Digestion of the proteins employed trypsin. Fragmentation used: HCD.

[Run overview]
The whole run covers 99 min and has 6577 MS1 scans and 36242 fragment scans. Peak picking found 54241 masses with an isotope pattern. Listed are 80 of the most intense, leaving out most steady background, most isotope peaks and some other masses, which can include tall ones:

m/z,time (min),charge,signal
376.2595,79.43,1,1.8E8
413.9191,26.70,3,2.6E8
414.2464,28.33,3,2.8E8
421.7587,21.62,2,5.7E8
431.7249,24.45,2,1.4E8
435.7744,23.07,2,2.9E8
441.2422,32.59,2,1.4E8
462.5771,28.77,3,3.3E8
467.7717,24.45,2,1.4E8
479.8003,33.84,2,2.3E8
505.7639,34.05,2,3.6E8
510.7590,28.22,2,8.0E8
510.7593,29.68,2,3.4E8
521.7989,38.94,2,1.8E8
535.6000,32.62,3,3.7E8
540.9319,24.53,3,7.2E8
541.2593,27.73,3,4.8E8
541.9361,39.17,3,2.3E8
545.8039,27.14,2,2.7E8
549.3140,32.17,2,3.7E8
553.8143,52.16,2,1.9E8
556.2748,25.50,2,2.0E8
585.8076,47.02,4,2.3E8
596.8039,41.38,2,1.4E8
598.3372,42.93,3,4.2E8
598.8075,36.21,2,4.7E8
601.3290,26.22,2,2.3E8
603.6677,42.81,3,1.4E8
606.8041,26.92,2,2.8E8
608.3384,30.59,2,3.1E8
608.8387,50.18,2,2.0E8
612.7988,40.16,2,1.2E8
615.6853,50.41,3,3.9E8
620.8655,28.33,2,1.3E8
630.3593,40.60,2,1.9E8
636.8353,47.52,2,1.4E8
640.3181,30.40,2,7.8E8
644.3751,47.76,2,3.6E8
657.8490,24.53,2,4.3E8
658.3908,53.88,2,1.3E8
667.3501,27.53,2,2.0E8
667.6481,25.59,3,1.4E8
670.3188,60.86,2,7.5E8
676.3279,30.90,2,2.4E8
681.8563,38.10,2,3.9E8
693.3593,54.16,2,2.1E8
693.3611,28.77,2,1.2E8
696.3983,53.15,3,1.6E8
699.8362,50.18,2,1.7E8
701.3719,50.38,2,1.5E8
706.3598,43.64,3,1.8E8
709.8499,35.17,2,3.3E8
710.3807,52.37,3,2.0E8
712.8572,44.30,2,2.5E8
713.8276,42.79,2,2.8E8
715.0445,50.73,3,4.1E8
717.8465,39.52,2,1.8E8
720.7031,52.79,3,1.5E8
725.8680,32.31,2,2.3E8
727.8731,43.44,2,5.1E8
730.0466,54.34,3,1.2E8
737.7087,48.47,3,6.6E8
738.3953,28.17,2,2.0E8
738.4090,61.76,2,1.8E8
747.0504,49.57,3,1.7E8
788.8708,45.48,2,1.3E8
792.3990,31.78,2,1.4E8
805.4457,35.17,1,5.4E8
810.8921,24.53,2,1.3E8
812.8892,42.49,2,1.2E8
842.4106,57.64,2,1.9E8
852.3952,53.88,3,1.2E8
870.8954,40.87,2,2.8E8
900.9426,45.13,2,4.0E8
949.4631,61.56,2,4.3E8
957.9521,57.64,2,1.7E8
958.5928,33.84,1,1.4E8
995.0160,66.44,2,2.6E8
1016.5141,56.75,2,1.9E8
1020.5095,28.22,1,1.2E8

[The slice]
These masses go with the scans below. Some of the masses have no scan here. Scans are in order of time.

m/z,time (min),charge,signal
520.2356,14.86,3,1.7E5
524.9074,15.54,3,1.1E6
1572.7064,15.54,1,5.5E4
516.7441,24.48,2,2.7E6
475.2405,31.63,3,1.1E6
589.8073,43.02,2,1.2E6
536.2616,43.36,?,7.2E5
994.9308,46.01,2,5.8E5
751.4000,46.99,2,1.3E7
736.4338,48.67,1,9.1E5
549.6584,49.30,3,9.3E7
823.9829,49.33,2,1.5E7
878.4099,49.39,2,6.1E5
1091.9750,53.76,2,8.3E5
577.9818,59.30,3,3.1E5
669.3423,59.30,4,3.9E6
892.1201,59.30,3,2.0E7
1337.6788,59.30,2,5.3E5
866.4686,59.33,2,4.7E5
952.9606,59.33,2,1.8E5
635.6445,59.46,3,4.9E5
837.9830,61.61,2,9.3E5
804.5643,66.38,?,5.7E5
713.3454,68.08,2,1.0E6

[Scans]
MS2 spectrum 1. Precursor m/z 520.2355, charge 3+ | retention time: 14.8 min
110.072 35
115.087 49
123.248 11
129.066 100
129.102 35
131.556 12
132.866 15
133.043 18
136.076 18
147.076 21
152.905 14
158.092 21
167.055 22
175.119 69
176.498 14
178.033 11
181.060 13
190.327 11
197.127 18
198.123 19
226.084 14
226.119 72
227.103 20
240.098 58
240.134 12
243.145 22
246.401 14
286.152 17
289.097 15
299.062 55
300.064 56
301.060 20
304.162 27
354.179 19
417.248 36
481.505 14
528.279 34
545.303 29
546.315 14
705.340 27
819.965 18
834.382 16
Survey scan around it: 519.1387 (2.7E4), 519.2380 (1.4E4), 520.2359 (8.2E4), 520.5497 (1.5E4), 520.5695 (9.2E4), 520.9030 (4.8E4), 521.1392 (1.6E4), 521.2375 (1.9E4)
Assignments:
mz,ion
133.04,immonium C(cam)
158.09,y1-NH3
175.12,y1
240.10,b2-H2O
286.15,y2-H2O
304.16,y2
354.18,QPQ internal
417.25,y3
528.28,y4-NH3
545.30,y4
705.34,y5
834.38,y6
Possible identities:
  EQPQQNEC[+57.0215]QLER (99%)

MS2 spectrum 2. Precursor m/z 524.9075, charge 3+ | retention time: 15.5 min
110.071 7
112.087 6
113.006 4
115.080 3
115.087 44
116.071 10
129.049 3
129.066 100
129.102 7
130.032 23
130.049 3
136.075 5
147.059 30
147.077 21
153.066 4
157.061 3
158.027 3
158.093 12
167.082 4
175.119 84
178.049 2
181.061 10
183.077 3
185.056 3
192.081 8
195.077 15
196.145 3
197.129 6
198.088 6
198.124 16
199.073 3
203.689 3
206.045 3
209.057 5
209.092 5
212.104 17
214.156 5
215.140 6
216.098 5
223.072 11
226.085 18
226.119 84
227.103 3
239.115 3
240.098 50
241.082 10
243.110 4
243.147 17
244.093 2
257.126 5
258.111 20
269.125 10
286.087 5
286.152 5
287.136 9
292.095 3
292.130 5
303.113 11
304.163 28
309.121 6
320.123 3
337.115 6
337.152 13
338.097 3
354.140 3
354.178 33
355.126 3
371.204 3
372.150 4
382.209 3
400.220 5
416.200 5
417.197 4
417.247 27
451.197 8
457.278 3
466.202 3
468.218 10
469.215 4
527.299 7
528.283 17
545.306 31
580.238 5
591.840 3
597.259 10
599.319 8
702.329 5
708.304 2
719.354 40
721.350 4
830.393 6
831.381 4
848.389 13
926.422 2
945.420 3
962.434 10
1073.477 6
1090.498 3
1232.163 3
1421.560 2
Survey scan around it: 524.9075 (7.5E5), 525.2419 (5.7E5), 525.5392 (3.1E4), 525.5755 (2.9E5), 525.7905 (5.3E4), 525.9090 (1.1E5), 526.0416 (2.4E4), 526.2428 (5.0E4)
Relative to scan 1, this peptide measures about 14.02 Da heavier. Recurring here: that scan's y1, y2, y3 and y4. Shifted by that mass: scan 1's y5 to 719.35, y6 to 848.39.
Assignments:
mz,ion
112.09,immonium R-NH3
158.09,y1-NH3
175.12,y1
240.10,b2-H2O
241.08,b2-NH3
258.11,b2
286.15,y2-H2O
287.14,y2-NH3
304.16,y2
337.15,b3-H2O
354.14,QNE-H2O internal
354.18,QPQ internal
372.15,QNE internal
400.22,y3-NH3
416.20,C[+71.0371]QL internal
417.25,y3
468.22,PQQN internal
527.30,y4-H2O
528.28,y4-NH3
545.31,y4
702.33,y5-NH3
719.35,y5
830.39,y6-H2O
848.39,y6
945.42,y7-NH3
962.43,y7
1073.48,y8-NH3
1090.50,y8
Possible identities:
  EQPQQNEC[+71.0371]QLER (90%)

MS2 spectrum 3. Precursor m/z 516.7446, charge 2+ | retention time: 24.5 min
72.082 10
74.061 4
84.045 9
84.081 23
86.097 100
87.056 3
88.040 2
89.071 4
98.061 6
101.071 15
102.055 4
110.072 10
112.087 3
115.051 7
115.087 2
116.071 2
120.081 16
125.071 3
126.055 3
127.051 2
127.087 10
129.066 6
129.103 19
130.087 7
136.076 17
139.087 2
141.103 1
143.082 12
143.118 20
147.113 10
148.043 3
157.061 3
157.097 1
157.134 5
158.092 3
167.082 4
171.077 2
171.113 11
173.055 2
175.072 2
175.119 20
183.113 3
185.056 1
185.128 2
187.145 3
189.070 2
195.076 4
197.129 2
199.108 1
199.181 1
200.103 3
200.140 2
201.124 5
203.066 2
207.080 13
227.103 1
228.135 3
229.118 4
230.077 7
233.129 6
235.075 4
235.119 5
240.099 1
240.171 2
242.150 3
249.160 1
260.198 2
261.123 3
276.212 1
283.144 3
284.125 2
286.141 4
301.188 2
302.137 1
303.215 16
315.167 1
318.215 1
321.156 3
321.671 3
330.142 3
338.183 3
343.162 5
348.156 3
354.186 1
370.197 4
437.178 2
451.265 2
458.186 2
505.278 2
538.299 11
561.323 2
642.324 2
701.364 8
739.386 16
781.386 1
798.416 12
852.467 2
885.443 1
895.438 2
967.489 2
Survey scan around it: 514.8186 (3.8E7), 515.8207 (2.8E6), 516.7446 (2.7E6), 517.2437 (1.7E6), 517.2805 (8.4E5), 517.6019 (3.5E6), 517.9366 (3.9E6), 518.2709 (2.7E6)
Assignments:
mz,ion
86.10,immonium L/I
112.09,immonium R-NH3
136.08,immonium Y
158.09,y1-NH3
171.08,b2-CH4SO
175.12,y1
207.08,a2
235.08,b2
321.16,y2-NH3
338.18,y2
348.16,SPY internal
451.27,y3
538.30,y4
701.36,y5
781.39,y6-NH3
798.42,y6
885.44,y7
Possible identities:
  M[+15.9949]SPYSLYR (99%)

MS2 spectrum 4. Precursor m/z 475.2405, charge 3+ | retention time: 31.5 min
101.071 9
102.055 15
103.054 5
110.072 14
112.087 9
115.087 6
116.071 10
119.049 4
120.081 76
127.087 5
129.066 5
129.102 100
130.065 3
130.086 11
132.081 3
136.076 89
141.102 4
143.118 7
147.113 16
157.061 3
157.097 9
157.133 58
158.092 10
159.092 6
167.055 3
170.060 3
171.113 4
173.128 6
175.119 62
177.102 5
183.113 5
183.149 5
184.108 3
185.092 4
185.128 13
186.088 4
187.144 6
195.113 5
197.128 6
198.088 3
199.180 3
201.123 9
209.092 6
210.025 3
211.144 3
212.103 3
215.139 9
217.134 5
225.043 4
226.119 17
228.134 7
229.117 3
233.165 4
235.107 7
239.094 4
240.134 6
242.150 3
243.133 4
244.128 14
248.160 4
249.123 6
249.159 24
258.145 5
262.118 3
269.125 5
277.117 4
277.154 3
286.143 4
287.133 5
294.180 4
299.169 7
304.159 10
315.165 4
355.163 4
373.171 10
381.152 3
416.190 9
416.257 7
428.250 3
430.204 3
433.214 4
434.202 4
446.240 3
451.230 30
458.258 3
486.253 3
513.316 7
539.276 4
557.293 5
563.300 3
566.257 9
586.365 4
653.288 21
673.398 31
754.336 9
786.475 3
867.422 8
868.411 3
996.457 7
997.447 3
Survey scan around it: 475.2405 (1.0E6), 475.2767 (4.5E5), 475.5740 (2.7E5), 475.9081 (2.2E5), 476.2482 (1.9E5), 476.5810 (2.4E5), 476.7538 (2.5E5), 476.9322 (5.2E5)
Assignments:
mz,ion
102.06,immonium E
112.09,immonium R-NH3
120.08,immonium F
157.13,a2
158.09,y1-NH3
175.12,y1
185.13,b2
226.12,y3 2+
287.13,y2-NH3
304.16,y2
355.16,DKE-H2O internal
373.17,DKE internal
428.25,b4
433.21,y3-H2O
434.20,y3-NH3
451.23,y3
486.25,LDKE internal
539.28,b5-H2O
557.29,b5
566.26,y4
653.29,y5
754.34,y6
867.42,y7
996.46,y8
Possible identities:
  ALDKELTSDFER (99%)

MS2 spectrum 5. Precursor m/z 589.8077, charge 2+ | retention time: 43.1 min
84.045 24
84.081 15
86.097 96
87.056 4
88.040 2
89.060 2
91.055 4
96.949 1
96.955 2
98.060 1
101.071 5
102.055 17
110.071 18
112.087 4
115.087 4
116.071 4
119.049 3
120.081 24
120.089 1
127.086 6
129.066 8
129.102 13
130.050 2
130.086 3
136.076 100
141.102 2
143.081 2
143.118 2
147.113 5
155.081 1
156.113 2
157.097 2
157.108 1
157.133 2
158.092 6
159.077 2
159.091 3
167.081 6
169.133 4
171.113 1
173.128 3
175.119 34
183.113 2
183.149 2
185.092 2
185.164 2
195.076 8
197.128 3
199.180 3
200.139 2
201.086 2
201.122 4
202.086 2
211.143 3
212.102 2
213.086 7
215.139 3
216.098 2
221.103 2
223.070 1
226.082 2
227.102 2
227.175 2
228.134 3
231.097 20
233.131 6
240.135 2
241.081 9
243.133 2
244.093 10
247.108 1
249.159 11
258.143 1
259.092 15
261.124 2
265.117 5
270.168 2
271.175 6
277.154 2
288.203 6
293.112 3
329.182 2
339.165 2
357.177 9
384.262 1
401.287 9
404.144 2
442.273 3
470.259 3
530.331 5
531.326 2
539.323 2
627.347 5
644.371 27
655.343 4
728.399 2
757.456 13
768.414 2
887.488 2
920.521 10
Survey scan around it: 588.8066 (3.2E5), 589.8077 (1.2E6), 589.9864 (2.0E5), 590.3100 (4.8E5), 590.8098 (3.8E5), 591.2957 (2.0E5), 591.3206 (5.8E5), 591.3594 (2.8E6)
Assignments:
mz,ion
84.05,immonium E-H2O
86.10,immonium L/I
87.06,immonium N
102.06,a1
112.09,immonium R-NH3
136.08,immonium Y
157.11,y1-H2O
158.09,y1-NH3
175.12,y1
199.18,LI-CO internal
200.14,IN-CO internal
215.14,EL-CO internal
216.10,NE-CO internal
226.08,NE-H2O internal
227.18,LI internal
228.13,IN internal
231.10,a2
241.08,b2-H2O
243.13,EL internal
244.09,NE internal
249.16,YI-CO internal
259.09,b2
265.12,EY-CO internal
271.18,y2-NH3
277.15,YI internal
288.20,y2
293.11,EY internal
339.17,INE-H2O internal
357.18,INE internal
384.26,y3-NH3
401.29,y3
404.14,b3-H2O
470.26,INEL internal
530.33,y4
627.35,y5-NH3
644.37,y5
757.46,y6
920.52,y7
Possible identities:
  EEYINELIR (99%)

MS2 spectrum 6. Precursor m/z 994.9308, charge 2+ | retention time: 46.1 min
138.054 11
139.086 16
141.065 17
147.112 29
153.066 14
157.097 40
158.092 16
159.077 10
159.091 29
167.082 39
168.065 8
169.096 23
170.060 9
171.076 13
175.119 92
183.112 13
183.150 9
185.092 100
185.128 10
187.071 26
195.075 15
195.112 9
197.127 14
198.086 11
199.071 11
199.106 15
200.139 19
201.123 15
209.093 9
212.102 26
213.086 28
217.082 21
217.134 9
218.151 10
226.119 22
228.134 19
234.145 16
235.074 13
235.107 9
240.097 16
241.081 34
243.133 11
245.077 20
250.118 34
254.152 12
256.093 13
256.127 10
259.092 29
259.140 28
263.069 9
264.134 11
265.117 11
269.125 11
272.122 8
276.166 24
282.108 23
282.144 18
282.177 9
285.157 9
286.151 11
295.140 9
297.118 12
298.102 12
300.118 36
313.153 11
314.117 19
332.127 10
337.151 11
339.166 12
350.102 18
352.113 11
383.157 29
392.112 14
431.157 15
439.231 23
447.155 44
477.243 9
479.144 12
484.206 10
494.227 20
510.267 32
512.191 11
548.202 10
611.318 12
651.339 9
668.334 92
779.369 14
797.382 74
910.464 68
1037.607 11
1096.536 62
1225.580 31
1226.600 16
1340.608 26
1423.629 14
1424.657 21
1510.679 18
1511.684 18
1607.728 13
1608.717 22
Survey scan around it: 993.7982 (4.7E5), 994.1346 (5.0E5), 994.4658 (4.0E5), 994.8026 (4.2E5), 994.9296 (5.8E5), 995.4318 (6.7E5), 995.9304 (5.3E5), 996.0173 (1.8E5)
Assignments:
mz,ion
158.09,y1-NH3
159.09,immonium W
175.12,y1
185.09,b2-H2O
259.14,y2-NH3
276.17,y2
300.12,b3-H2O
314.12,PSM[+15.9949]-H2O internal
332.13,PSM[+15.9949] internal
350.10,SM[+15.9949]D internal
392.11,M[+15.9949]DE internal
431.16,DEW internal
439.23,y3
447.16,DPSM[+15.9949] internal
479.14,SM[+15.9949]DE internal
484.21,b5-H2O
510.27,y4
611.32,y5
668.33,y6
779.37,y7-H2O
797.38,y7
910.46,y8
1096.54,y9
1225.58,y10
1340.61,y11
1510.68,y13-CH4SO
1511.68,y13-CH4SO 13C
1607.73,y14-CH4SO
Possible identities:
  TTDPSM[+15.9949]DEWLEGTAYTR (99%)

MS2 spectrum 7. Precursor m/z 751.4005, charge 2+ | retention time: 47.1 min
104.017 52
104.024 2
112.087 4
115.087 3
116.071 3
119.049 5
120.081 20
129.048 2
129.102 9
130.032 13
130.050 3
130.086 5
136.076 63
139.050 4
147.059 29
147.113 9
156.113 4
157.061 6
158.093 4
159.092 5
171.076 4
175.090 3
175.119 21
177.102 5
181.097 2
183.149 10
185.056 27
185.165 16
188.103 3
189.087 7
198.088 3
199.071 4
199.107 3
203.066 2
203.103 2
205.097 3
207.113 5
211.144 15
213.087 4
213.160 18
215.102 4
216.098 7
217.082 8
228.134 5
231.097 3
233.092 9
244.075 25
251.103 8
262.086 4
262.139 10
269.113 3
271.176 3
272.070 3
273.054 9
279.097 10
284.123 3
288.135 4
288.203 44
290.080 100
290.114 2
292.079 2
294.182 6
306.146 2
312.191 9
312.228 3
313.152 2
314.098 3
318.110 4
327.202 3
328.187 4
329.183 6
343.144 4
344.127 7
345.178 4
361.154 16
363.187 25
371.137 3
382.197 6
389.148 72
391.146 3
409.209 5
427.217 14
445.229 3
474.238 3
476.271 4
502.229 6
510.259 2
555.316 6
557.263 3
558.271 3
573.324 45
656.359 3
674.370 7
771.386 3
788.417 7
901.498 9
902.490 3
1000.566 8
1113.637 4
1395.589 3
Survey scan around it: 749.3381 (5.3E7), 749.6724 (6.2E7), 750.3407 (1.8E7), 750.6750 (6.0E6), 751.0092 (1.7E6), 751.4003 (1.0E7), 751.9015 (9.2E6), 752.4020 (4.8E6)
Assignments: no ion series assigned
Possible identities: no reliable match

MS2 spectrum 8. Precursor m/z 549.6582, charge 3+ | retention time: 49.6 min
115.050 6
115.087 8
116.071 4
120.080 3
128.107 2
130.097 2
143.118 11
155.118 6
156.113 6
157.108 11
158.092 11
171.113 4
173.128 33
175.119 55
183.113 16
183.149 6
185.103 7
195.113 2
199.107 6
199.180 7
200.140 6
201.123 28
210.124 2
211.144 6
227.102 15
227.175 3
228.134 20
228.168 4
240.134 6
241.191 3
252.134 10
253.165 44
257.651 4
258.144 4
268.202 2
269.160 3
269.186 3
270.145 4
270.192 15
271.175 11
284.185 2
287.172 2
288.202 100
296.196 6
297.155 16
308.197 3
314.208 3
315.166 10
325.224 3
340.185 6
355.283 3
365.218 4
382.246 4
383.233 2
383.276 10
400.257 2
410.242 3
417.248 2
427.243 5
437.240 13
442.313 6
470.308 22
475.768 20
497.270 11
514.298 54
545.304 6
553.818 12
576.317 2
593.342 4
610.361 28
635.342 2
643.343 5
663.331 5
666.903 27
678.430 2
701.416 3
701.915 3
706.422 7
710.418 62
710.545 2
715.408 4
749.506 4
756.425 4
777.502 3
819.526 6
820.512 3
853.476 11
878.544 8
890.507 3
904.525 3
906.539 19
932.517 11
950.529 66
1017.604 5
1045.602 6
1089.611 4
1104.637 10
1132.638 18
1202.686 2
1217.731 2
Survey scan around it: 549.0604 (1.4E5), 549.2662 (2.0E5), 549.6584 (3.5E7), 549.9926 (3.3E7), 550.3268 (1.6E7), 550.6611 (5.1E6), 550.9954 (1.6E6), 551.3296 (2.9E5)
Assignments:
mz,ion
115.05,b2
143.12,GL-CO internal
157.11,y1-H2O
158.09,y1-NH3
171.11,GL internal
173.13,LS-CO internal
175.12,y1
183.11,LS-H2O internal
183.15,PL-CO internal
195.11,PP internal
199.11,EP-CO internal
199.18,LI-CO internal
200.14,a3
201.12,LS internal
210.12,b3-H2O
211.14,PL internal
227.10,EP internal
227.18,LI internal
228.13,b3
240.13,GLS-H2O internal
257.65,y4 2+
258.14,GLS internal
270.19,y2-H2O
271.18,y2-NH3
287.17,a4
288.20,y2
296.20,LSL-H2O internal
297.16,b4-H2O
308.20,PPL internal
314.21,LSL internal
315.17,b4
340.19,PLE internal
383.28,LIR internal
410.24,b5-H2O
417.25,y3
427.24,y7 2+
437.24,PPLE internal
470.31,SLIR internal
475.77,y8 2+
497.27,y4-NH3
514.30,y4
545.30,y9-NH3 2+
553.82,y9 2+
610.36,y10 2+
643.34,y5
663.33,PPLEPE internal
666.90,y11 2+
701.42,y12-H2O 2+
701.92,y12-H2O 2+ 13C
710.42,y12 2+
756.43,y6
853.48,y7
932.52,y8-H2O
950.53,y8
1089.61,y9-NH3
1202.69,y10-NH3
Possible identities:
  GGLSLIRPPLEPEIR (99%)

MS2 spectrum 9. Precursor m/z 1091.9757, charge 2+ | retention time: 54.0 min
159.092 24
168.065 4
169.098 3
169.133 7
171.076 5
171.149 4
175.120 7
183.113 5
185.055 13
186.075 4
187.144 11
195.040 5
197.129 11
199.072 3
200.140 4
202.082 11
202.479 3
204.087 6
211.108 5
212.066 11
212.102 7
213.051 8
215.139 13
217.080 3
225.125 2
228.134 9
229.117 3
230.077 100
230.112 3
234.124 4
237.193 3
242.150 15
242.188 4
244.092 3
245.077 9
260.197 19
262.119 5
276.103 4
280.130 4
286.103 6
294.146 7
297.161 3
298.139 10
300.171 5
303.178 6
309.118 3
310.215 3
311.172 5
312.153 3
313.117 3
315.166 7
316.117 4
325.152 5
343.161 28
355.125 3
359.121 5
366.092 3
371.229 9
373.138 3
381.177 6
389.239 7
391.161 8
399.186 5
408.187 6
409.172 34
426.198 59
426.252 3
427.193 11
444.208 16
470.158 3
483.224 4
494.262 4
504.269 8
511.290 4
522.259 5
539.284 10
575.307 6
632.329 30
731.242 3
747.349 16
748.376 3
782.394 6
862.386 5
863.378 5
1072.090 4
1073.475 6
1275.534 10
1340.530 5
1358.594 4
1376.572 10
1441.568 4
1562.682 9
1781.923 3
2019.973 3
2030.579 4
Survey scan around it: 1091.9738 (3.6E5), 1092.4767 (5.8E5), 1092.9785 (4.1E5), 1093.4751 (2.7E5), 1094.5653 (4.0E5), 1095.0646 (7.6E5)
Assignments:
mz,ion
159.09,immonium W
187.14,LT-CO internal
197.13,LT-H2O internal
200.14,NL-CO internal
202.08,a2
212.07,b2-H2O
213.05,b2-NH3
215.14,LT internal
217.08,DE-CO internal
228.13,NL internal
230.08,b2
242.19,y2-H2O
244.09,QD internal
245.08,DE internal
260.20,y2
276.10,M[+15.9949]Q internal
300.17,LW internal
315.17,a3
316.12,ADE internal
325.15,b3-H2O
343.16,b3
359.12,QDD internal
371.23,y3-H2O
373.14,GADE internal
389.24,y3
426.20,b4-H2O
444.21,b4
504.27,y4
539.28,b5-H2O
575.31,y5
632.33,y6
747.35,y7
862.39,y8
1073.48,y10-CH4SO
1275.53,y12-CH4SO
Possible identities:
  DNLTLWTSDM[+15.9949]QDDGADEIK (98%)

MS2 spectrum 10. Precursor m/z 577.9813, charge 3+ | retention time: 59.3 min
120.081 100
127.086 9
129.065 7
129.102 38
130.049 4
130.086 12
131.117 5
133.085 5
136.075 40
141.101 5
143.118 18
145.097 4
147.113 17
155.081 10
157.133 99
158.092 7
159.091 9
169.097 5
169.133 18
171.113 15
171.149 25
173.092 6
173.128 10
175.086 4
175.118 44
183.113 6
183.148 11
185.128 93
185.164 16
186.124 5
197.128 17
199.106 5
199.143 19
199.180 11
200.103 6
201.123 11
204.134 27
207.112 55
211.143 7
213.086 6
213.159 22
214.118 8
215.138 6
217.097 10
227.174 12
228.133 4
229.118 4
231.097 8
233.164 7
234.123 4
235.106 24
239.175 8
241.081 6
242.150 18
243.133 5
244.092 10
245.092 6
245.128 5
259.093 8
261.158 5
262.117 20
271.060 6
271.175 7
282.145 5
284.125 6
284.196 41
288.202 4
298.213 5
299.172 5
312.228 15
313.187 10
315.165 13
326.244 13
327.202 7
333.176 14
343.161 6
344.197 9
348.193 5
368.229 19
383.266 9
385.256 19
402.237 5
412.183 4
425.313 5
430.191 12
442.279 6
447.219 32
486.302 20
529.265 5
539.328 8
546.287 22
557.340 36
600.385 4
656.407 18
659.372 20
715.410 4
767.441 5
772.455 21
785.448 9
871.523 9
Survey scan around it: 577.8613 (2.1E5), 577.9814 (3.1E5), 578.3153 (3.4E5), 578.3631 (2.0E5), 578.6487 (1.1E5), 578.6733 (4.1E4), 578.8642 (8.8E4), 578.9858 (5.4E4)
Assignments:
mz,ion
120.08,immonium F
158.09,y1-NH3
175.12,y1
207.11,a2
217.10,b2-H2O
235.11,b2
242.15,AVA internal
271.18,y2-NH3
288.20,y2
299.17,QAV internal
313.19,LQA internal
348.19,b3
368.23,y3-NH3
385.26,y3
486.30,y4
539.33,y5-H2O
557.34,y5
656.41,y6
767.44,y7-H2O
785.45,y7
Possible identities:
  SFLQAVATEEVATPLR (99%)
Likely interfering peptide: AIVVLLVNEGK [z=2] - y1 147.11, b2 185.13, y2 204.13, b3 284.20, y3 333.18, b4 383.27, y4 447.22, y5 546.29, y6 659.37, y7 772.46, y8 871.52

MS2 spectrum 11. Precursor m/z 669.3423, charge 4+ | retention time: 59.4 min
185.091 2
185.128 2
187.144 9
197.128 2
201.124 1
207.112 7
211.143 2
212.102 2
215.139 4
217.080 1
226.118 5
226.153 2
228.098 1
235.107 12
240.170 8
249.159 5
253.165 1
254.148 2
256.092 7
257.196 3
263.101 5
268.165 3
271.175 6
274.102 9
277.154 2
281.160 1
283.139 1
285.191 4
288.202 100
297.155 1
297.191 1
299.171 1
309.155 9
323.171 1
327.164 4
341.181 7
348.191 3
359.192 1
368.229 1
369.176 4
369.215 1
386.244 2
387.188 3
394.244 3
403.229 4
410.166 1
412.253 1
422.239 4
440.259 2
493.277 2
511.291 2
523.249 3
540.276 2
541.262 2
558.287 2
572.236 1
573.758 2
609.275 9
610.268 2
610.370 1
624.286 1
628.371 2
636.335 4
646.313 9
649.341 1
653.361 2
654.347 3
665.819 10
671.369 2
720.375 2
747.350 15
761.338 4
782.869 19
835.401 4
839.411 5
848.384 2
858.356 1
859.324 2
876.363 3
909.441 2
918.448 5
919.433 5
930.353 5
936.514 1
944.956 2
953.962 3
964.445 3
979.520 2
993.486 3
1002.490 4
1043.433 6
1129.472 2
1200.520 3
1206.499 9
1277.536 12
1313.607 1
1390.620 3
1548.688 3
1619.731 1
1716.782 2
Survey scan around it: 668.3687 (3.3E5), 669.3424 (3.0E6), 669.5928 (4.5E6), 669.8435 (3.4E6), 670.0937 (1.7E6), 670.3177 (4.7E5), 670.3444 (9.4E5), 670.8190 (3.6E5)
Assignments:
mz,ion
185.13,IA internal
187.14,TI-CO internal
197.13,TI-H2O internal
207.11,AY-CO internal
211.14,LP internal
215.14,TI internal
217.08,DT internal
226.12,PAG internal
235.11,AY internal
249.16,YL-CO internal
256.09,b3-H2O
257.20,IK[+43.0058]-CO internal
271.18,y2-NH3
274.10,b3
277.15,YL internal
285.19,IK[+43.0058] internal
288.20,y2
299.17,LAN internal
327.16,PAGT internal
348.19,IAY internal
359.19,a4
369.18,b4-H2O
387.19,b4
403.23,y3
540.28,b5-H2O
541.26,b5-NH3
558.29,b5
573.76,y9 2+
609.28,y10 2+
646.31,y5
653.36,b6-H2O
654.35,b6-NH3
665.82,y11 2+
671.37,b6
747.35,y12 2+
761.34,y6
782.87,y13 2+
839.41,y14 2+
858.36,y7-H2O
876.36,y7
909.44,y16-H2O 2+
918.45,y16 2+
944.96,y17-H2O 2+
953.96,y17 2+
979.52,b10-H2O
993.49,y18-H2O 2+
1002.49,y18 2+
1200.52,y10-NH3
1313.61,y11-NH3
Possible identities:
  GDTIK[+43.0058]LPAGTIAYLANRDDNEDLR (90%)

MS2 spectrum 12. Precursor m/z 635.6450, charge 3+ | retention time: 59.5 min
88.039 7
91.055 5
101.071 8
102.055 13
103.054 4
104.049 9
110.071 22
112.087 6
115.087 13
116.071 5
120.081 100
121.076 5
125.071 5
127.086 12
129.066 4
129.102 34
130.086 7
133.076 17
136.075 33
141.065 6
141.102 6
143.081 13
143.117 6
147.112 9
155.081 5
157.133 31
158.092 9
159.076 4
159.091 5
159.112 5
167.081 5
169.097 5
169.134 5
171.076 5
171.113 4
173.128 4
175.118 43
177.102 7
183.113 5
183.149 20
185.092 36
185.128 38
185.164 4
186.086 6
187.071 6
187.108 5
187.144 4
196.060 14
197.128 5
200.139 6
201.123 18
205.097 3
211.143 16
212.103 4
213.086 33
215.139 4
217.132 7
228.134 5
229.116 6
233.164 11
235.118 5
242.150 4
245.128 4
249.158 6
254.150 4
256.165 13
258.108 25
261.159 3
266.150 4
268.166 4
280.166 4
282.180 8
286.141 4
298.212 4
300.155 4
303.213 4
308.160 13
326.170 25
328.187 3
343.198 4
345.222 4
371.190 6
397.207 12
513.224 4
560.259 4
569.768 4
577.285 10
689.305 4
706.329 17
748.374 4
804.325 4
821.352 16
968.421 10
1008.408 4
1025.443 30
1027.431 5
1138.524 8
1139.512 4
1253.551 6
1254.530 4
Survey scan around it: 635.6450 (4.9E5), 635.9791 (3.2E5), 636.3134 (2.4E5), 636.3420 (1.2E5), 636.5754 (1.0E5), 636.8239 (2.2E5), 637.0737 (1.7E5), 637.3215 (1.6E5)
Assignments:
mz,ion
88.04,a1
102.06,immonium E
112.09,immonium R-NH3
120.08,immonium F
158.09,y1-NH3
175.12,y1
185.09,a2
213.09,b2
256.17,ALA internal
258.11,AAD internal
282.18,PLA internal
286.14,DLG internal
298.21,LAL internal
300.16,ADL internal
303.21,y2
308.16,b3-H2O
326.17,b3
371.19,LAAD internal
397.21,b4
513.22,y8 2+
560.26,y4-NH3
569.77,y9 2+
577.29,y4
689.31,y5-NH3
706.33,y5
804.33,y6-NH3
821.35,y6
968.42,y7
1008.41,y8-NH3
1025.44,y8
1138.52,y9
1253.55,y10
Possible identities:
  DPLALAADLGFDENC[+57.0215]KR (99%)

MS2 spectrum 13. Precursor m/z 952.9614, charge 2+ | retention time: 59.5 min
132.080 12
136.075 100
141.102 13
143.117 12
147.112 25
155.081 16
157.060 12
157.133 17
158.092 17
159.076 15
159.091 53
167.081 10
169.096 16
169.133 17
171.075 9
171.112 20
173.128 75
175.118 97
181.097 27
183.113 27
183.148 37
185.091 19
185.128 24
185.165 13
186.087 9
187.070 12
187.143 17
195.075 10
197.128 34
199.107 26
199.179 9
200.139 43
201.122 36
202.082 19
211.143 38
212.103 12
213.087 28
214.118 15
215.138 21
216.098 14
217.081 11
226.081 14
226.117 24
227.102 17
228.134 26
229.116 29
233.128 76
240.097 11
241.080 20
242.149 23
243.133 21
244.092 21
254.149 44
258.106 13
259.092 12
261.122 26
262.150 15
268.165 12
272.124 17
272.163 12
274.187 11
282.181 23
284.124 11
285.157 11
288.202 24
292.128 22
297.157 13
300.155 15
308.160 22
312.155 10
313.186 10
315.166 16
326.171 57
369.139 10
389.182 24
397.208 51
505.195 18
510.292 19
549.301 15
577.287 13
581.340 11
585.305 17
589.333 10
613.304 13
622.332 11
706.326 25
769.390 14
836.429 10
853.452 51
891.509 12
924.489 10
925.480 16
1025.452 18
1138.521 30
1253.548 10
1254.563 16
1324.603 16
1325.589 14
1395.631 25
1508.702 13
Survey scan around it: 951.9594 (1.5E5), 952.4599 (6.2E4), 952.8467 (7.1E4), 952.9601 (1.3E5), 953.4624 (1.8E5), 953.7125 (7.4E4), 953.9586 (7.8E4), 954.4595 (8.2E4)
The same neutral mass as scan 12, in a different charge state and at about the same time. Shared peaks include that scan's b3, b4, y1, y4, y5, y8, y9 and y10.
Assignments:
mz,ion
158.09,y1-NH3
175.12,y1
185.09,a2
195.08,b2-H2O
213.09,b2
258.11,AAD internal
282.18,PLA internal
300.16,ADL internal
308.16,b3-H2O
326.17,b3
397.21,b4
510.29,b5
577.29,y4
581.34,b6
706.33,y5
1025.45,y8
1138.52,y9
1253.55,y10
1324.60,y11
1395.63,y12
1508.70,y13
Possible identities:
  DPLALAADLGFDENC[+57.0215]KR (99%)

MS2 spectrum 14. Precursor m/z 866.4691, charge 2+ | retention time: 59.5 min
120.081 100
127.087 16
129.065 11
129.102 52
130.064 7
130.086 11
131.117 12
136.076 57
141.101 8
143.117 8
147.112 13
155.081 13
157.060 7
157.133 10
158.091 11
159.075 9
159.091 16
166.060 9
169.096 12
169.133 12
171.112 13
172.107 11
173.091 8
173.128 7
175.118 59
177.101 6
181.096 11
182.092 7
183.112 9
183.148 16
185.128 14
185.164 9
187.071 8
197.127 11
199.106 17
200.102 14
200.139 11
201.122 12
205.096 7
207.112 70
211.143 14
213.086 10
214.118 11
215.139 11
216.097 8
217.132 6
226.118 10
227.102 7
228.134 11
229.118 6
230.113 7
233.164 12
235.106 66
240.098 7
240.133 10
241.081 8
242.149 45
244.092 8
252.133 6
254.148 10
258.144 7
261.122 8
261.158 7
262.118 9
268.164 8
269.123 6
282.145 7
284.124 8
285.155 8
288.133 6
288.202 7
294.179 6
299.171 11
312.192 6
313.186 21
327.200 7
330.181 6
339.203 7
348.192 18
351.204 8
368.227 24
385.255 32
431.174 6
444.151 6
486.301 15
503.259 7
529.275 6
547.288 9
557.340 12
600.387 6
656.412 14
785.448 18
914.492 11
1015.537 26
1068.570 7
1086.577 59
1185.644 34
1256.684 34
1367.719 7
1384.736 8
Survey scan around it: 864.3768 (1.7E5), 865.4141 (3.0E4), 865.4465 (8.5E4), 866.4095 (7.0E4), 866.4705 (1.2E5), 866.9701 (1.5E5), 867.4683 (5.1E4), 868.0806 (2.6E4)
Same neutral mass as scan 10, at another charge and at about the same time. Recurring here: scan 10's b3, y1, y2, y3, y4, y5, y6 and y7.
Assignments:
mz,ion
120.08,immonium F
143.12,AV-CO internal
155.08,AT-H2O internal
158.09,y1-NH3
171.11,AV internal
172.11,QA-CO internal
173.09,AT internal
175.12,y1
181.10,TP-H2O internal
183.15,PL-CO internal
199.11,TP internal
200.10,QA internal
201.12,EV-CO internal
207.11,a2
211.14,PL internal
229.12,EV internal
233.16,FL-CO internal
235.11,b2
242.15,LQ internal
261.16,FL internal
288.20,y2
294.18,TPL-H2O internal
299.17,QAV internal
312.19,TPL internal
313.19,LQA internal
330.18,b3-H2O
348.19,b3
368.23,y3-NH3
385.26,y3
431.17,ATEE internal
486.30,y4
529.28,b5-H2O
547.29,b5
557.34,y5
656.41,y6
785.45,y7
914.49,y8
1015.54,y9
1068.57,y10-H2O
1086.58,y10
1185.64,y11
1256.68,y12
1367.72,y13-NH3
1384.74,y13
Possible identities:
  SFLQAVATEEVATPLR (99%)

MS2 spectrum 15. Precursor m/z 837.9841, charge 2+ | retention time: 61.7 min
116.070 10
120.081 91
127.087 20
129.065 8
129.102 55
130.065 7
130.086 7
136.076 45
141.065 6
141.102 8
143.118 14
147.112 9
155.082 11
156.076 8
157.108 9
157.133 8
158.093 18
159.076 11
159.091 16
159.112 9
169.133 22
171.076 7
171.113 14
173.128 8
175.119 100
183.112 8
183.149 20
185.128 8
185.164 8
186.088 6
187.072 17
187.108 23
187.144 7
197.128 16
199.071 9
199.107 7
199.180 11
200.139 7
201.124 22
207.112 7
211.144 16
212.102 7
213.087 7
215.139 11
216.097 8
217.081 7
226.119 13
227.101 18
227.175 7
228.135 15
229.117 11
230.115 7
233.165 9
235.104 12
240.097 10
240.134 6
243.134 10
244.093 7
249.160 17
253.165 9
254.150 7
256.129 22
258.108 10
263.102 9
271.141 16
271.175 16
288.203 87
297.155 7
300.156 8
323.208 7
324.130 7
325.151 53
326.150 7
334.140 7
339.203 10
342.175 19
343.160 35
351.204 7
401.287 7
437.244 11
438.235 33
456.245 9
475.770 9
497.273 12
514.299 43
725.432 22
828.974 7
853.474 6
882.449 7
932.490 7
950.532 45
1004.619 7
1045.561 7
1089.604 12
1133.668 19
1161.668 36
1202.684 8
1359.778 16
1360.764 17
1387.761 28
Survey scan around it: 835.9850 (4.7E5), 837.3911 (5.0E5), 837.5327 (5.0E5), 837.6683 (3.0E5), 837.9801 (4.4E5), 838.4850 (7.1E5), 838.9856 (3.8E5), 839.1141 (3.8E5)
Against scan 8, the neutral mass is about 28.00 Da heavier. Recurring here: scan 8's y1, y2, y4, y7, y8 and y8 2+. Moved by the same mass: that scan's b3 to 256.13, b4 to 343.16.
Assignments:
mz,ion
157.11,y1-H2O
158.09,y1-NH3
175.12,y1
228.14,a3
256.13,b3
271.18,y2-NH3
288.20,y2
325.15,b4-H2O
343.16,b4
438.24,b5-H2O
456.25,b5
475.77,y8 2+
497.27,y4-NH3
514.30,y4
725.43,b7
828.97,p-H2O 2+
853.47,y7
950.53,y8
1089.60,y9-NH3
1133.67,a11
1161.67,b11
1202.68,y10-NH3
1387.76,b13
Possible identities:
  [+27.9949]-GGLSLIRPPLEPEIR (90%)

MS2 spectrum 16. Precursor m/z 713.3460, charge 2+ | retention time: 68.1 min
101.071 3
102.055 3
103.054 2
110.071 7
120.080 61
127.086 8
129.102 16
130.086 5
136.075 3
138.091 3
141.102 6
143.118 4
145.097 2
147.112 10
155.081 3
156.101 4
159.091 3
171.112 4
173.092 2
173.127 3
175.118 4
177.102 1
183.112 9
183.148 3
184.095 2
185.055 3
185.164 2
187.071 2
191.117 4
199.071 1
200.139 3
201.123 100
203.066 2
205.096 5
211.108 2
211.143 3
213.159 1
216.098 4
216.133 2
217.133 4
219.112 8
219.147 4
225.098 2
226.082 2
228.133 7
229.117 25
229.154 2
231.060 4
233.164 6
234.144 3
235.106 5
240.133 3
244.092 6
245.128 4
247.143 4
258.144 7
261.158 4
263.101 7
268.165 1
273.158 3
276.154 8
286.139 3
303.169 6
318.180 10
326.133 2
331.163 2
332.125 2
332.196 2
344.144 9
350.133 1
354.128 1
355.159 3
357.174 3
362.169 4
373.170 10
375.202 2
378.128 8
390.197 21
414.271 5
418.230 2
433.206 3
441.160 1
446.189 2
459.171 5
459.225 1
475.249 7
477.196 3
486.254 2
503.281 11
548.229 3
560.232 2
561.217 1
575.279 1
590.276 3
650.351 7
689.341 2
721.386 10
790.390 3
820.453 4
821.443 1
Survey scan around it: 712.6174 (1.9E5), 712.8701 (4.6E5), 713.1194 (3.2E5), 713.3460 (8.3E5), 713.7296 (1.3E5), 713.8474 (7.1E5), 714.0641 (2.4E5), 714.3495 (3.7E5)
Assignments:
mz,ion
102.06,immonium E
120.08,immonium F
129.10,y1-H2O
130.09,y1-NH3
143.12,VA-CO internal
147.11,y1
171.11,VA internal
191.12,AF-CO internal
200.14,IN-CO internal
201.12,a2
203.07,DD-CO internal
211.11,b2-H2O
216.10,NE-CO internal
219.11,AF internal
219.15,FV-CO internal
226.08,NE-H2O internal
228.13,IN internal
229.12,b2
231.06,DD internal
233.16,FI-CO internal
235.11,DF-CO internal
244.09,NE internal
247.14,FV internal
258.14,y2-H2O
261.16,FI internal
263.10,DF internal
276.15,y2
318.18,FVA internal
326.13,b3-H2O
332.20,AFI internal
344.14,b3
357.17,INE internal
362.17,DFV internal
373.17,y3-NH3
375.20,FIN internal
378.13,DDF internal
390.20,y3
433.21,DFVA internal
441.16,b4-H2O
459.17,b4
477.20,DDFV internal
486.25,y4-NH3
503.28,y4
650.35,y5
721.39,y6
820.45,y7
Possible identities:
  DLDDFVAFINEK (99%)

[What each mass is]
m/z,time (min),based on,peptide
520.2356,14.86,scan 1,EQPQQNEC[+57.0215]QLER
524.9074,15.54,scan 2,EQPQQNEC[+71.0371]QLER
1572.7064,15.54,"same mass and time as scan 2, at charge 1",EQPQQNEC[+71.0371]QLER
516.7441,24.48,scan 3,M[+15.9949]SPYSLYR
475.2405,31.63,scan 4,ALDKELTSDFER
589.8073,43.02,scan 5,EEYINELIR
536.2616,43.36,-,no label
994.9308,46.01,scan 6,TTDPSM[+15.9949]DEWLEGTAYTR
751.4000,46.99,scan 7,no label
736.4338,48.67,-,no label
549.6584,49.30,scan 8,GGLSLIRPPLEPEIR
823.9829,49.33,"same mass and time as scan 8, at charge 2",GGLSLIRPPLEPEIR
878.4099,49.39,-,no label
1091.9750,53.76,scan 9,DNLTLWTSDM[+15.9949]QDDGADEIK
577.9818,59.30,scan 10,SFLQAVATEEVATPLR
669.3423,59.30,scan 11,GDTIK[+43.0058]LPAGTIAYLANRDDNEDLR
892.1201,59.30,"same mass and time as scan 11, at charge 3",GDTIK[+43.0058]LPAGTIAYLANRDDNEDLR
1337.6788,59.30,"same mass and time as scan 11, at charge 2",GDTIK[+43.0058]LPAGTIAYLANRDDNEDLR
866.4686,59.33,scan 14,SFLQAVATEEVATPLR
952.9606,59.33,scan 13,DPLALAADLGFDENC[+57.0215]KR
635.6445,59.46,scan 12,DPLALAADLGFDENC[+57.0215]KR
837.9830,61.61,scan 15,[+27.9949]-GGLSLIRPPLEPEIR
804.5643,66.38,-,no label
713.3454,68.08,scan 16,DLDDFVAFINEK